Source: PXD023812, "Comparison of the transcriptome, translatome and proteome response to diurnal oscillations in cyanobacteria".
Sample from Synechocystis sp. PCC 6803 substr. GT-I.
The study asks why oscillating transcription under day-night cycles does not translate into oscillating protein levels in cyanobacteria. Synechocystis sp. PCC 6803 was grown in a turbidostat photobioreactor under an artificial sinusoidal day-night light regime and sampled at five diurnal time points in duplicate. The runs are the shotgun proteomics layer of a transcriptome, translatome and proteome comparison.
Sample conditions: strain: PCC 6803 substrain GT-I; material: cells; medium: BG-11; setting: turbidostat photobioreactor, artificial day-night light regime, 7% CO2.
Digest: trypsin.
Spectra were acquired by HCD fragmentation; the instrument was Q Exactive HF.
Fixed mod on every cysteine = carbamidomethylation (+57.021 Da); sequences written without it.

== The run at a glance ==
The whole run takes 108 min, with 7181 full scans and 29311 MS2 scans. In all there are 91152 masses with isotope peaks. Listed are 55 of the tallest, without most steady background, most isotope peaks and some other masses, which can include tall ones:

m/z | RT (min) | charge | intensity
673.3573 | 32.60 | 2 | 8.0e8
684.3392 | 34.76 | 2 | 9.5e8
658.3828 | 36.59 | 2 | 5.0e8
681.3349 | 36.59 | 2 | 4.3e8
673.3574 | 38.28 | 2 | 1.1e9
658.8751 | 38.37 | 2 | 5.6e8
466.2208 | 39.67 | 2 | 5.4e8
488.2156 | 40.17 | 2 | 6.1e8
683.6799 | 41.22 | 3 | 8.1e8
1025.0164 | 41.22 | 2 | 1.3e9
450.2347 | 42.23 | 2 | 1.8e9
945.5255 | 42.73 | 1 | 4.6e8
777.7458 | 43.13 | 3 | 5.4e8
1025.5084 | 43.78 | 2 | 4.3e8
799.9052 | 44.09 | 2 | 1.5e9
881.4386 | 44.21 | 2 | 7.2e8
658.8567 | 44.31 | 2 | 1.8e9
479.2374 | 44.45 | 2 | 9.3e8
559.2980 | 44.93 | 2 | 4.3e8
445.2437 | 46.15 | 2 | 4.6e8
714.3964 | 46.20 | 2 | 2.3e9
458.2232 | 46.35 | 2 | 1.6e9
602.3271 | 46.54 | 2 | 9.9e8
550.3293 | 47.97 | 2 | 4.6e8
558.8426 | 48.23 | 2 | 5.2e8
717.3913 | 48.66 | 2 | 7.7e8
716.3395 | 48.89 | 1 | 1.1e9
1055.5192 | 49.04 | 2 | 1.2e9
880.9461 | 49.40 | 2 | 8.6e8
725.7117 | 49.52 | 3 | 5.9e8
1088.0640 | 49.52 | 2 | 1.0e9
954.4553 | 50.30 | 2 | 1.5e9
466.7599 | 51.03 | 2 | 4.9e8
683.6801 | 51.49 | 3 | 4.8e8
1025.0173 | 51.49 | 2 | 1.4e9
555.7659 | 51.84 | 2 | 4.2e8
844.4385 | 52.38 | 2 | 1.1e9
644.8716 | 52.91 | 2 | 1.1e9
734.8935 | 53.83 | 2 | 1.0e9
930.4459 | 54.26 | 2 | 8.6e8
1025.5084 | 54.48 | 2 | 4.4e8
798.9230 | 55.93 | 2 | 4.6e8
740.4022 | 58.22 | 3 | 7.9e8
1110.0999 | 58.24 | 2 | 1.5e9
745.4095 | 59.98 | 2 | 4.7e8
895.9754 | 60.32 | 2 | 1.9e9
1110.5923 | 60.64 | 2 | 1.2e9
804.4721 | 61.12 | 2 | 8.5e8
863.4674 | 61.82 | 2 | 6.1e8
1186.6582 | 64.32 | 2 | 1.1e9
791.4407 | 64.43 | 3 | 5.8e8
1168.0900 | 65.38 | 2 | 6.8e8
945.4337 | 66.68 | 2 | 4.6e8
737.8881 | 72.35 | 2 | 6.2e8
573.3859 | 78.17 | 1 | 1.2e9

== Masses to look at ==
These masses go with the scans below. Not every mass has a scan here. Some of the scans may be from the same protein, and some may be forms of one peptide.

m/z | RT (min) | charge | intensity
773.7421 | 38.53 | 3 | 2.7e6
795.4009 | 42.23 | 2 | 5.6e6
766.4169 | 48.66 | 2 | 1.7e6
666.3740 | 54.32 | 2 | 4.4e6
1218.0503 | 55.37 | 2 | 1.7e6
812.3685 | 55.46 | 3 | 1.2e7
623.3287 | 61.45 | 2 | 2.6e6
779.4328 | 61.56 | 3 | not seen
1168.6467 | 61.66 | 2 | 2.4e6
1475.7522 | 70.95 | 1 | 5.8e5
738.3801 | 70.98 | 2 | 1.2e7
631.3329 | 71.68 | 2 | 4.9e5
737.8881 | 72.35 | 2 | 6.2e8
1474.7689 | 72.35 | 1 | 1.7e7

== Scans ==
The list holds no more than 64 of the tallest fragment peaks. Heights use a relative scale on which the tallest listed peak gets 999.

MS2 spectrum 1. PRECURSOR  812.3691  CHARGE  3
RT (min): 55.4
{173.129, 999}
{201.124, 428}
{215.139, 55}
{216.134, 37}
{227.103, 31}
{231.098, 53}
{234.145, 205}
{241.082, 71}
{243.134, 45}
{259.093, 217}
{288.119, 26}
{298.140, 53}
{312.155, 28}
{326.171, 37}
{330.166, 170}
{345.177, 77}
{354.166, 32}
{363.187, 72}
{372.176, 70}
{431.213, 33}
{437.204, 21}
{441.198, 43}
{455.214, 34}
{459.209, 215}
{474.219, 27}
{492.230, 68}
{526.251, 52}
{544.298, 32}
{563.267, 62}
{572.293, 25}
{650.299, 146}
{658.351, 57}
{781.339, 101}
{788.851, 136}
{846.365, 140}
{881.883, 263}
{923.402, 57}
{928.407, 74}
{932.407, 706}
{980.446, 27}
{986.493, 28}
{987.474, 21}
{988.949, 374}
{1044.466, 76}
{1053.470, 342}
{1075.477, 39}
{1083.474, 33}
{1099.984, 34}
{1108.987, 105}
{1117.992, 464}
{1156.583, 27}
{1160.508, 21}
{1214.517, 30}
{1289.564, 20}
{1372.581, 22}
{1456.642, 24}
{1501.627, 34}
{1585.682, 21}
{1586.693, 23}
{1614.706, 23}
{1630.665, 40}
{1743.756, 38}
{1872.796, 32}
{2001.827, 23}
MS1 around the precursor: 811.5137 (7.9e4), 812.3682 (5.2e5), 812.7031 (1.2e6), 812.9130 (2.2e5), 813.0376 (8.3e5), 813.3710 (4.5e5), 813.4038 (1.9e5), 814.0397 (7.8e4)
Fragment assignments: {"173.129": "a2", "201.124": "b2", "215.139": "internal-IT", "216.134": "y2-H2O", "231.098": "internal-TE", "234.145": "y2", "241.082": "internal-EE-H2O", "243.134": "internal-LE", "259.093": "internal-EE", "288.119": "internal-TAD", "312.155": "b3-H2O", "330.166": "b3", "345.177": "y3-H2O", "354.166": "internal-LEE-H2O", "363.187": "y3", "372.176": "internal-LEE", "431.213": "a4", "441.198": "b4-H2O", "459.209": "b4", "474.219": "y4-H2O", "492.230": "y4", "544.298": "a5", "563.267": "y5", "572.293": "b5", "650.299": "y6", "781.339": "y7", "788.851": "y13++", "846.365": "y14++", "881.883": "y15++", "923.402": "y16-H2O++", "928.407": "y8", "932.407": "y16++", "988.949": "y17++", "1044.466": "y18-H2O++", "1053.470": "y18++", "1075.477": "y9", "1108.987": "y19-H2O++", "1117.992": "y19++"}
Suggested sequence: SLEEITADTERDFFMSAEESK (prob. 99%)

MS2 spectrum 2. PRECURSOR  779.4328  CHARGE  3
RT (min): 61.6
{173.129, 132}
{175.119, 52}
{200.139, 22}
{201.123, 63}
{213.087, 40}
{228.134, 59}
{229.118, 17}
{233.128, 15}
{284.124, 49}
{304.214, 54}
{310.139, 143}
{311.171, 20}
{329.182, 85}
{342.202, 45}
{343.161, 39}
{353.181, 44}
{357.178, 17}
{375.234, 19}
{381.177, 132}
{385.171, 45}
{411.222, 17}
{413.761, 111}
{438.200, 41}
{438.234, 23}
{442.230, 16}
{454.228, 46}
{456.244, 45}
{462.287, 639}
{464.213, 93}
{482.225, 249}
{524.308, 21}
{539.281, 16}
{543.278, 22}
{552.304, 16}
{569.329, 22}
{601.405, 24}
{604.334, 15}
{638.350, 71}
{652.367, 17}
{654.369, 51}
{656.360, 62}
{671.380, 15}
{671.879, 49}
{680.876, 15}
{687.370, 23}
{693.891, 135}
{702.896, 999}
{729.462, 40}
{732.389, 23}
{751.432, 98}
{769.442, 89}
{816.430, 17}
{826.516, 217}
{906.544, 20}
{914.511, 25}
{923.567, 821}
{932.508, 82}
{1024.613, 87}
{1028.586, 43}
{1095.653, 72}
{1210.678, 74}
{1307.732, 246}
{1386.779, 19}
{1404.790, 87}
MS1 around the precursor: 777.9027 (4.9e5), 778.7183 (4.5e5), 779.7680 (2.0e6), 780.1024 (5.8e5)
Fragment assignments: {"173.129": "a2", "175.119": "y1", "200.139": "internal-VQ-CO", "201.123": "b2", "213.087": "internal-PD", "228.134": "internal-VQ", "229.118": "internal-DL", "284.124": "internal-PDA", "310.139": "internal-PPD", "311.171": "b3-H2O", "329.182": "b3", "342.202": "internal-DLL", "343.161": "internal-QVD", "375.234": "y3", "381.177": "internal-PPDA", "385.171": "internal-PDAT", "411.222": "b4-NH3", "413.761": "y7++", "442.230": "internal-VQVD", "456.244": "internal-QVDL", "462.287": "y8++", "482.225": "internal-PPDAT", "543.278": "b5", "601.405": "y5", "638.350": "b6-H2O", "654.369": "y12++", "656.360": "b6", "693.891": "y13-H2O++", "702.896": "y13++", "729.462": "y6", "751.432": "b7-H2O", "769.442": "b7", "826.516": "y7", "906.544": "y8-NH3", "923.567": "y8", "932.508": "b8", "1024.613": "y9", "1095.653": "y10", "1210.678": "y11", "1307.732": "y12", "1386.779": "y13-H2O", "1404.790": "y13"}
Suggested sequence: TVQVDLLYPPDATPPQLLTVR (prob. 99%)

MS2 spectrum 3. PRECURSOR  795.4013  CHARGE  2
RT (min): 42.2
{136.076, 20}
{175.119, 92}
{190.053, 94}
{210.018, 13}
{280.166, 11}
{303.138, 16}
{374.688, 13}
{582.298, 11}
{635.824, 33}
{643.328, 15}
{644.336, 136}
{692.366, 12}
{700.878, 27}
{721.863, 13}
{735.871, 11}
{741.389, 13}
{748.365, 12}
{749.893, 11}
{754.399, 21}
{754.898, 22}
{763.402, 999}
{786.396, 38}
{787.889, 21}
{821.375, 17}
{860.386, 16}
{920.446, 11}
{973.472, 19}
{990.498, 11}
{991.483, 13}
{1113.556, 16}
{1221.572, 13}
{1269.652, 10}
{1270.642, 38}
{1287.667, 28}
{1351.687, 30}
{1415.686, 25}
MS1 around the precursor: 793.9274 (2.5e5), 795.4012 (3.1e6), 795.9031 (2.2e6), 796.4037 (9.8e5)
Fragment assignments: {"175.119": "y1", "190.053": "b1", "303.138": "b2", "374.688": "y7++", "582.298": "b5-H2O", "635.824": "y12-NH3++", "644.336": "y12++", "692.366": "y13-NH3++", "700.878": "y13++", "748.365": "y7", "763.402": "p-CH4SO++", "786.396": "p-H2O++", "860.386": "y8-NH3", "973.472": "y9-NH3", "990.498": "y9", "1269.652": "y12-H2O", "1270.642": "y12-NH3", "1287.667": "y12", "1351.687": "b13-CH4SO", "1415.686": "b13"}
Suggested sequence: [+42.0106]-M[+15.9949]IPTVIETSGRGDR (prob. 90%)

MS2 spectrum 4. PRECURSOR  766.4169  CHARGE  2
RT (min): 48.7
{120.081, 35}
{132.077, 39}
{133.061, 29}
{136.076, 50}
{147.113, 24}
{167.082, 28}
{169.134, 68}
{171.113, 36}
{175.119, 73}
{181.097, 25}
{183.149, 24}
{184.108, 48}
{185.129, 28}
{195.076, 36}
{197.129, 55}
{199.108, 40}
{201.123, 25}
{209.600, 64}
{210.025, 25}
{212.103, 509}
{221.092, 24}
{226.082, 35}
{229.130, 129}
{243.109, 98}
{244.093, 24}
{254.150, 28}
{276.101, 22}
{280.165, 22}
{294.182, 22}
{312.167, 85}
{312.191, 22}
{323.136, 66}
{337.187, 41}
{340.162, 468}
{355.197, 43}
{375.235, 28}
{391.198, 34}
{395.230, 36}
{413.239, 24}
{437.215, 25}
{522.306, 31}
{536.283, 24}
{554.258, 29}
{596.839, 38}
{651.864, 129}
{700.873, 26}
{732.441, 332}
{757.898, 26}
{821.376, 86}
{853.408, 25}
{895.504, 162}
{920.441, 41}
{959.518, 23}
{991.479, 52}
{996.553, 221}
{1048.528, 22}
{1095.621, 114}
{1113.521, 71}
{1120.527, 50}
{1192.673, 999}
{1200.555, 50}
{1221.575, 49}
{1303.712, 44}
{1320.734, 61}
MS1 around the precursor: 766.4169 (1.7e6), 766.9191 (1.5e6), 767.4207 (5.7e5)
Fragment assignments: {"120.081": "imm. F", "136.076": "imm. Y", "169.134": "internal-PV-CO", "175.119": "y1", "184.108": "a2", "195.076": "b2-NH3", "197.129": "internal-PV", "201.123": "internal-VT", "212.103": "b2", "243.109": "internal-NQ", "312.167": "a3", "323.136": "b3-NH3", "340.162": "b3", "375.235": "y3", "437.215": "b4", "522.306": "y4", "536.283": "b5", "596.839": "y10++", "651.864": "y11-H2O++", "732.441": "y6", "757.898": "p-NH3++", "895.504": "y7", "996.553": "y8", "1095.621": "y9", "1192.673": "y10", "1303.712": "y11-NH3", "1320.734": "y11"}
Suggested sequence: PNQPVTYPIFTVR (prob. 99%)

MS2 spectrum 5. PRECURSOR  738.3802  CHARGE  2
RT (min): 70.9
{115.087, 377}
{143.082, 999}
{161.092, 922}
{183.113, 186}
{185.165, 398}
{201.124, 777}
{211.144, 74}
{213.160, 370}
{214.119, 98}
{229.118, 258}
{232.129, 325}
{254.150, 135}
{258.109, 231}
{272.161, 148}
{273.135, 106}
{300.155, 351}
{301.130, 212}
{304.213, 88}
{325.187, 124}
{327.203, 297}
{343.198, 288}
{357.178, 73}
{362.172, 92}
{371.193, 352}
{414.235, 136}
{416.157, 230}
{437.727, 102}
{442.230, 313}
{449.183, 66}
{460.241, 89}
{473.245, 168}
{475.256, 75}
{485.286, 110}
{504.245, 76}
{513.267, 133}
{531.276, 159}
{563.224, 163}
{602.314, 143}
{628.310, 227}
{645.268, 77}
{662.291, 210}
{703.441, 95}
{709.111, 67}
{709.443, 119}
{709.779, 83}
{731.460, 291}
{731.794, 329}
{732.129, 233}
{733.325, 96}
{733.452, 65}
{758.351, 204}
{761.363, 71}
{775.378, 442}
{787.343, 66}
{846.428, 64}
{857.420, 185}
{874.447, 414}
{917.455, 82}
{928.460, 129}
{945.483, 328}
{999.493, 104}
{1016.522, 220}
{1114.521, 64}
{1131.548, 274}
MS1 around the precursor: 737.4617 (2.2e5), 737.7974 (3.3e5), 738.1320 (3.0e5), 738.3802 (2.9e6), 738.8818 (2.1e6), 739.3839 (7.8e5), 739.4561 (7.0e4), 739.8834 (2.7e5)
Fragment assignments: {"143.082": "y2-H2O", "161.092": "y2", "185.165": "a2", "213.160": "b2", "214.119": "y3-H2O", "232.129": "y3", "258.109": "internal-AAN[+0.9840]", "300.155": "internal-AN[+0.9840]L", "327.203": "b3", "357.178": "internal-VAAN[+0.9840]", "362.172": "internal-DFV", "371.193": "internal-AAN[+0.9840]L", "416.157": "internal-NWD", "449.183": "internal-WDF", "460.241": "y5", "531.276": "y6", "563.224": "internal-NWDF", "602.314": "y7", "628.310": "b5", "758.351": "b6-NH3", "775.378": "b6", "857.420": "b7-NH3", "874.447": "b7", "928.460": "b8-NH3", "945.483": "b8", "999.493": "b9-NH3", "1016.522": "b9", "1114.521": "b10-NH3", "1131.548": "b10"}
Suggested sequence: LVNWDFVAAN[+0.9840]LAAA (prob. 99%)

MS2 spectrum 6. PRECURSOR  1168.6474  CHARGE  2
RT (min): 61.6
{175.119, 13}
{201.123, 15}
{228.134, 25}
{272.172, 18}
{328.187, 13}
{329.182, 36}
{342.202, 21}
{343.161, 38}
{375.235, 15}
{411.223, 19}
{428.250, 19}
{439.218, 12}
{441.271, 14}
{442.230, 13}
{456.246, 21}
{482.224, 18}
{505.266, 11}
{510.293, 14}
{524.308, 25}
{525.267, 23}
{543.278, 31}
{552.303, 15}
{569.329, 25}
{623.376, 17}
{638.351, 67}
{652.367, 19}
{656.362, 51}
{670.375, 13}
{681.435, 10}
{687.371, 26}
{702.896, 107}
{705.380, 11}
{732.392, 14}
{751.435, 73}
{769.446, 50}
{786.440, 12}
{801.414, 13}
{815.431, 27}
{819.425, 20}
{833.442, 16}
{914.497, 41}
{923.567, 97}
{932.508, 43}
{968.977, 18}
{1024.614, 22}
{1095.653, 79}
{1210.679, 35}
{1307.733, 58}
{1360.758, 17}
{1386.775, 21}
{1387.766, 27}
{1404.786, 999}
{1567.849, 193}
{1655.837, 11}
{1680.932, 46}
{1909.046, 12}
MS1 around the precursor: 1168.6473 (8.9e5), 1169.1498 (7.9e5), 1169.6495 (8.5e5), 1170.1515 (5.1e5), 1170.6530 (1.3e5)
Same neutral mass as scan 2, at another charge and at about the same time. The peaks in common include that scan's y3, y8, y9, y10, y11, y12, y13 and y13++.
Fragment assignments: {"175.119": "y1", "201.123": "b2", "228.134": "internal-VQ", "328.187": "internal-VDL", "329.182": "b3", "342.202": "internal-DLL", "343.161": "internal-QVD", "375.235": "y3", "411.223": "b4-NH3", "428.250": "b4", "441.271": "internal-VDLL", "442.230": "internal-VQVD", "456.246": "internal-QVDL", "482.224": "internal-PPDAT", "505.266": "internal-DLLY", "525.267": "b5-H2O", "543.278": "b5", "638.351": "b6-H2O", "656.362": "b6", "702.896": "y13++", "751.435": "b7-H2O", "769.446": "b7", "914.497": "b8-H2O", "923.567": "y8", "932.508": "b8", "1024.614": "y9", "1095.653": "y10", "1210.679": "y11", "1307.733": "y12", "1386.775": "y13-H2O", "1387.766": "y13-NH3", "1404.786": "y13", "1567.849": "y14", "1680.932": "y15", "1909.046": "y17"}
Suggested sequence: TVQVDLLYPPDATPPQLLTVR (prob. 99%)

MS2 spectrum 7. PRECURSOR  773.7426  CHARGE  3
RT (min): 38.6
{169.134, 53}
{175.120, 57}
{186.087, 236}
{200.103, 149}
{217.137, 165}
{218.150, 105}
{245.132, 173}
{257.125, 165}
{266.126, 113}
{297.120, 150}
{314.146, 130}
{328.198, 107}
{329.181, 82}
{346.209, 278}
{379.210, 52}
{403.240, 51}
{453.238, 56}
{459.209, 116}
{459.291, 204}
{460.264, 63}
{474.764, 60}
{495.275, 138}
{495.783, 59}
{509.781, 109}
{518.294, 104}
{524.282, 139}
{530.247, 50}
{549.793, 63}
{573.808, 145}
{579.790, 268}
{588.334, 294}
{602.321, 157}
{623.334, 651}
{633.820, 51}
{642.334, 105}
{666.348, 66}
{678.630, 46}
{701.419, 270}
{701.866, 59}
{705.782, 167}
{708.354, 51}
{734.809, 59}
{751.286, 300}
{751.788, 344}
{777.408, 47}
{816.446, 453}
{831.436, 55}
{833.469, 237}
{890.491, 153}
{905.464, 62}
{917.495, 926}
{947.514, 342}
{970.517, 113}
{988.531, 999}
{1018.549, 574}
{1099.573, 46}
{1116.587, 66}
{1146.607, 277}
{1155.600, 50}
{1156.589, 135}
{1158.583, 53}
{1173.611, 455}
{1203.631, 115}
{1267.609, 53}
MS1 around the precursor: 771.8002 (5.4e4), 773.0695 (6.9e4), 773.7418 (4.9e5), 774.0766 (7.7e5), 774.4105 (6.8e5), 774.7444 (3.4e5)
Fragment assignments: {"186.087": "internal-QG", "200.103": "internal-AQ", "217.137": "a2", "218.150": "y2", "245.132": "b2", "257.125": "internal-GAQ", "266.126": "internal-HQ", "314.146": "internal-QGQ", "328.198": "y3-H2O", "329.181": "y3-NH3", "346.209": "y3", "379.210": "internal-IHQ", "459.209": "internal-TDIE", "459.291": "y4", "495.275": "b4", "509.781": "b10++", "524.282": "internal-PLGGAQ", "549.793": "y10-H2O++", "573.808": "b11++", "588.334": "y5", "602.321": "b12++", "623.334": "b5", "642.334": "y12-H2O++", "666.348": "b13++", "701.419": "y6", "701.866": "b14++", "816.446": "y7", "833.469": "b7", "890.491": "b8", "917.495": "y8", "947.514": "b9", "970.517": "y9-H2O", "988.531": "y9", "1018.549": "b10", "1116.587": "y10", "1146.607": "b11", "1155.600": "y11-H2O", "1156.589": "y11-NH3", "1173.611": "y11", "1203.631": "b12"}
Suggested sequence: IMIHQPLGGAQGQATDIEIQAK (prob. 99%)

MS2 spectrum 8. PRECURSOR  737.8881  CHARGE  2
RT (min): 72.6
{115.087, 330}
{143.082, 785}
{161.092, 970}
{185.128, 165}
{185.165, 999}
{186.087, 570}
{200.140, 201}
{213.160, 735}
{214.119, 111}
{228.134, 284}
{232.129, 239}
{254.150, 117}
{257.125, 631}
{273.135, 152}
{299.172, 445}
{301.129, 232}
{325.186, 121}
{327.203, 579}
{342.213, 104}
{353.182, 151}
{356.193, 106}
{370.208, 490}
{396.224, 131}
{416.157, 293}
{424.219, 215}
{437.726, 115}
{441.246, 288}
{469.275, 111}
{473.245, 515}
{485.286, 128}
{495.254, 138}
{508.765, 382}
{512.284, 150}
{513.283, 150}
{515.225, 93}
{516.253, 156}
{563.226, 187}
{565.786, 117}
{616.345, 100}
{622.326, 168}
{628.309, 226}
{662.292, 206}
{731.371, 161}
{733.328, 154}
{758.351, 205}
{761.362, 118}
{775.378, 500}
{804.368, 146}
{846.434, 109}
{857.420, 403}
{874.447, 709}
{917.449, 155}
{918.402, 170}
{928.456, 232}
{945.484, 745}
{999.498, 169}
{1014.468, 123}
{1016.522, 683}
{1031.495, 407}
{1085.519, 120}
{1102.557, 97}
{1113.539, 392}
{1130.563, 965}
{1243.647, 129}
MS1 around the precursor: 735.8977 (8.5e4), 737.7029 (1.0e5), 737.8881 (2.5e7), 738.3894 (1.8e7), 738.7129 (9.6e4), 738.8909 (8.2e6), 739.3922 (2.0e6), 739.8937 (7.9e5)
Against scan 5, the neutral mass is about 0.98 Da lighter. Recurring here: scan 5's b3, b5, b6, b7, b8, b9, y2 and y3. Moved by the same mass: scan 5's b10 to 1130.563.
Fragment assignments: {"143.082": "y2-H2O", "161.092": "y2", "185.128": "internal-LA", "185.165": "a2", "186.087": "internal-AN", "200.140": "internal-NL-CO", "213.160": "b2", "214.119": "y3-H2O", "228.134": "internal-NL", "232.129": "y3", "257.125": "internal-AAN", "273.135": "internal-NW-CO", "299.172": "internal-ANL", "301.129": "internal-NW", "327.203": "b3", "356.193": "internal-VAAN", "370.208": "internal-AANL", "416.157": "internal-NWD", "485.286": "a4", "513.283": "b4", "515.225": "internal-VNWD", "563.226": "internal-NWDF", "628.309": "b5", "758.351": "b6-NH3", "775.378": "b6", "857.420": "b7-NH3", "874.447": "b7", "928.456": "b8-NH3", "945.484": "b8", "999.498": "b9-NH3", "1016.522": "b9", "1113.539": "b10-NH3", "1130.563": "b10", "1243.647": "b11"}
Suggested sequence: LVNWDFVAANLAAA (prob. 99%)

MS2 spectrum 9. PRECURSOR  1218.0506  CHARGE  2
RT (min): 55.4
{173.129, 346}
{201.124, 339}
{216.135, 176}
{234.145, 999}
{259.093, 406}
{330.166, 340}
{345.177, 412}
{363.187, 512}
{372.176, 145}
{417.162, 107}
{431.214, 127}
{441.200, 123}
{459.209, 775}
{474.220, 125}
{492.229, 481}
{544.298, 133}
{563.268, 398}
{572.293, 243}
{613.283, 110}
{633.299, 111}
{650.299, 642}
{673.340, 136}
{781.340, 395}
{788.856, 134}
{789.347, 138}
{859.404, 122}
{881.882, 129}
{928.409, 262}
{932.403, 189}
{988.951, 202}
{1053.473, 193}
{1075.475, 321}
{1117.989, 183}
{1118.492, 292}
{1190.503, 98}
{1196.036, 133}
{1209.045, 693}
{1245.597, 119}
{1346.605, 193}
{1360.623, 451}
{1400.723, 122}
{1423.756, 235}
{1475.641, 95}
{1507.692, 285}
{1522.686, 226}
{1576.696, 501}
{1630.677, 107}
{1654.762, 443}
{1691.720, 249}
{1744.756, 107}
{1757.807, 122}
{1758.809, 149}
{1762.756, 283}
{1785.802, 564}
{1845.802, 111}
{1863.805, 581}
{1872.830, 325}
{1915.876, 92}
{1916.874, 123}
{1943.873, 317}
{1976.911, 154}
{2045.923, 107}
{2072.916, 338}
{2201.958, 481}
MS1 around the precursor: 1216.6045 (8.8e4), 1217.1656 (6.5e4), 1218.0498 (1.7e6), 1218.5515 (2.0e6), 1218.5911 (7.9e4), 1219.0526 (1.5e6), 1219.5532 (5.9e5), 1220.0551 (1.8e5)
The same neutral mass as scan 1, in a different charge state and at about the same time. The peaks in common include that scan's y8, y9, y13++, y15++, y16++, y17++, y18++ and y19++.
Fragment assignments: {"173.129": "a2", "201.124": "b2", "216.135": "y2-H2O", "234.145": "y2", "259.093": "internal-EE", "330.166": "b3", "345.177": "y3-H2O", "363.187": "y3", "372.176": "internal-LEE", "417.162": "internal-ADTE", "431.214": "a4", "441.200": "b4-H2O", "459.209": "b4", "474.220": "y4-H2O", "492.229": "y4", "544.298": "a5", "563.268": "y5", "572.293": "b5", "650.299": "y6", "673.340": "b6", "781.340": "y7", "788.856": "y13++", "859.404": "b8", "881.882": "y15++", "928.409": "y8", "932.403": "y16++", "988.951": "y17++", "1053.473": "y18++", "1075.475": "y9", "1117.989": "y19++", "1118.492": "y19++ isotope", "1190.503": "y10", "1209.045": "p-H2O++", "1245.597": "b11", "1346.605": "y11", "1360.623": "b12", "1475.641": "y12", "1507.692": "b13", "1576.696": "y13", "1654.762": "b14", "1691.720": "y14", "1744.756": "y15-H2O", "1757.807": "a15", "1758.809": "a15 isotope", "1762.756": "y15", "1785.802": "b15", "1845.802": "y16-H2O", "1863.805": "y16", "1872.830": "b16", "1915.876": "a17", "1916.874": "a17 isotope", "1943.873": "b17", "2072.916": "b18", "2201.958": "b19"}
Suggested sequence: SLEEITADTERDFFMSAEESK (prob. 99%)

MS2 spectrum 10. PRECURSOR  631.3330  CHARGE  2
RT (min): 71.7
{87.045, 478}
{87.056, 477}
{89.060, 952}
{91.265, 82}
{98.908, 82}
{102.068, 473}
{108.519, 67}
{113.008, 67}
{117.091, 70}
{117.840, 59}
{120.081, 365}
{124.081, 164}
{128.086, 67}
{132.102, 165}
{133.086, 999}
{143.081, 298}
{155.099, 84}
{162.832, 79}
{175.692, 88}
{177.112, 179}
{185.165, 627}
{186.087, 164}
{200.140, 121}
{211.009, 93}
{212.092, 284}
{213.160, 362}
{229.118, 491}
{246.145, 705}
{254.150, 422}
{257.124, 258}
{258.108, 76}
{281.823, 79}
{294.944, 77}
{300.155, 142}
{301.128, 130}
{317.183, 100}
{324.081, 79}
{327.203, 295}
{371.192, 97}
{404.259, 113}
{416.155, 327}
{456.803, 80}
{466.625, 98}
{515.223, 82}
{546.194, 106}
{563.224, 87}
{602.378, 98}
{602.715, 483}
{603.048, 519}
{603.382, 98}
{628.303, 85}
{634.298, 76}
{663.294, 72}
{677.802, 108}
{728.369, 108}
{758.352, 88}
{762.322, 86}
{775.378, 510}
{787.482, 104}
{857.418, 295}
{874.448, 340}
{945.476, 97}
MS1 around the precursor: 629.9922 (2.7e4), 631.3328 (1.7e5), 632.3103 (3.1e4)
Against scan 8, this peptide measures about 213.11 Da lighter. Recurring here: that scan's b2, b3, b5, b6, b7 and b8.
Fragment assignments: {"87.056": "imm. N", "120.081": "imm. F", "132.102": "y1", "185.165": "a2", "213.160": "b2", "229.118": "y2-NH3", "246.145": "y2", "257.124": "internal-AAN", "300.155": "y3-NH3", "317.183": "y3", "327.203": "b3", "371.192": "y4-NH3", "416.155": "internal-NWD", "515.223": "internal-VNWD", "563.224": "internal-NWDF", "628.303": "b5", "758.352": "b6-NH3", "775.378": "b6", "857.418": "b7-NH3", "874.448": "b7", "945.476": "b8"}
Suggested sequence: LVNWDFVAANL (prob. 99%)

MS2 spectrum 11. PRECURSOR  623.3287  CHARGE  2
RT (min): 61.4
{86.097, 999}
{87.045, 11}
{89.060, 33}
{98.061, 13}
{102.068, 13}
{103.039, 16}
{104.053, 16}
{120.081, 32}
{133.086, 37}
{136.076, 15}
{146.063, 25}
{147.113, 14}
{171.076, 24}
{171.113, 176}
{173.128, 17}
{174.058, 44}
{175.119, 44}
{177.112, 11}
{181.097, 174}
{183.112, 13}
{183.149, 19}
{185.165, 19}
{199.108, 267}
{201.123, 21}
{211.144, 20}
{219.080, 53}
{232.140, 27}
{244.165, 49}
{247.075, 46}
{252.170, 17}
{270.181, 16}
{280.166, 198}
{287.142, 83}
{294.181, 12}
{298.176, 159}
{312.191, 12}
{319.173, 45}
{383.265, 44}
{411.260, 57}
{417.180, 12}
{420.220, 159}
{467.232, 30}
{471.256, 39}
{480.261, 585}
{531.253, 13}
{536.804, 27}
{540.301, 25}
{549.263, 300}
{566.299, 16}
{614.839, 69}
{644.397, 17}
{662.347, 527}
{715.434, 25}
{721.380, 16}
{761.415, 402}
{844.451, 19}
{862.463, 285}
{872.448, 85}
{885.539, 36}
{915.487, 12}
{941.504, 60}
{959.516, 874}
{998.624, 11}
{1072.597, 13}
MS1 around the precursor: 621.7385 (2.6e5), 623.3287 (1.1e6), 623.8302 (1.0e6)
Fragment assignments: {"86.097": "imm. L/I", "104.053": "imm. M", "146.063": "a1", "171.113": "internal-PT-CO", "173.128": "internal-TV-CO", "174.058": "b1", "175.119": "y1", "181.097": "internal-PT-H2O", "183.112": "internal-TV-H2O", "183.149": "internal-IP-CO", "199.108": "internal-PT", "201.123": "internal-TV", "211.144": "internal-IP", "232.140": "y2", "280.166": "internal-PTV-H2O", "287.142": "b2", "294.181": "internal-IPT-H2O", "298.176": "internal-PTV", "312.191": "internal-IPT", "319.173": "y3", "411.260": "internal-IPTV", "420.220": "y4", "467.232": "b4-H2O", "471.256": "y9-H2O++", "480.261": "y9++", "531.253": "y5-H2O", "536.804": "y10++", "540.301": "internal-PTVIE", "549.263": "y5", "566.299": "b5-H2O", "662.347": "y6", "761.415": "y7", "844.451": "y8-H2O", "862.463": "y8", "941.504": "y9-H2O", "959.516": "y9", "1072.597": "y10"}
Suggested sequence: [+42.0106]-MIPTVIETSGR (prob. 99%)

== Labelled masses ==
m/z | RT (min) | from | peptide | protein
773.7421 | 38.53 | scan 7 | IMIHQPLGGAQGQATDIEIQAK | clpP1
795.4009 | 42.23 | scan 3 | [+42.0106]-M[+15.9949]IPTVIETSGRGDR | clpP1
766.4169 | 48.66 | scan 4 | PNQPVTYPIFTVR | psbF
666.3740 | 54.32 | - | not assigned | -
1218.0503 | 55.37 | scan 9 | SLEEITADTERDFFMSAEESK | clpP1
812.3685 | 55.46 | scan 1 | SLEEITADTERDFFMSAEESK | clpP1
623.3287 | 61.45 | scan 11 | [+42.0106]-MIPTVIETSGR | clpP1
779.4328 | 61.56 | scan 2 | TVQVDLLYPPDATPPQLLTVR | Slr1263 protein (P73803)
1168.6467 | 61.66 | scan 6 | TVQVDLLYPPDATPPQLLTVR | Slr1263 protein (P73803)
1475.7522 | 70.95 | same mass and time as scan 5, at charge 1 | LVNWDFVAAN[+0.9840]LAAA | sodB
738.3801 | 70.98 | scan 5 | LVNWDFVAAN[+0.9840]LAAA | sodB
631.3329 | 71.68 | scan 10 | LVNWDFVAANL | sodB
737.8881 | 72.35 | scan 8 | LVNWDFVAANLAAA | sodB
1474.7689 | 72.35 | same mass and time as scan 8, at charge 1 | LVNWDFVAANLAAA | sodB

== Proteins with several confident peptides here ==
- Scans 1, 3, 7, 9 and 11: 4 peptides of ATP-dependent Clp protease proteolytic subunit 1 (clpP1, P54416). These scans cover residues 1-14, 118-139 and 159-179 of its 198 residues.
- Scans 5, 8 and 10: 2 peptides of Superoxide dismutase [Fe] (sodB, P77968). These scans cover residues 186-199 of its 199 residues.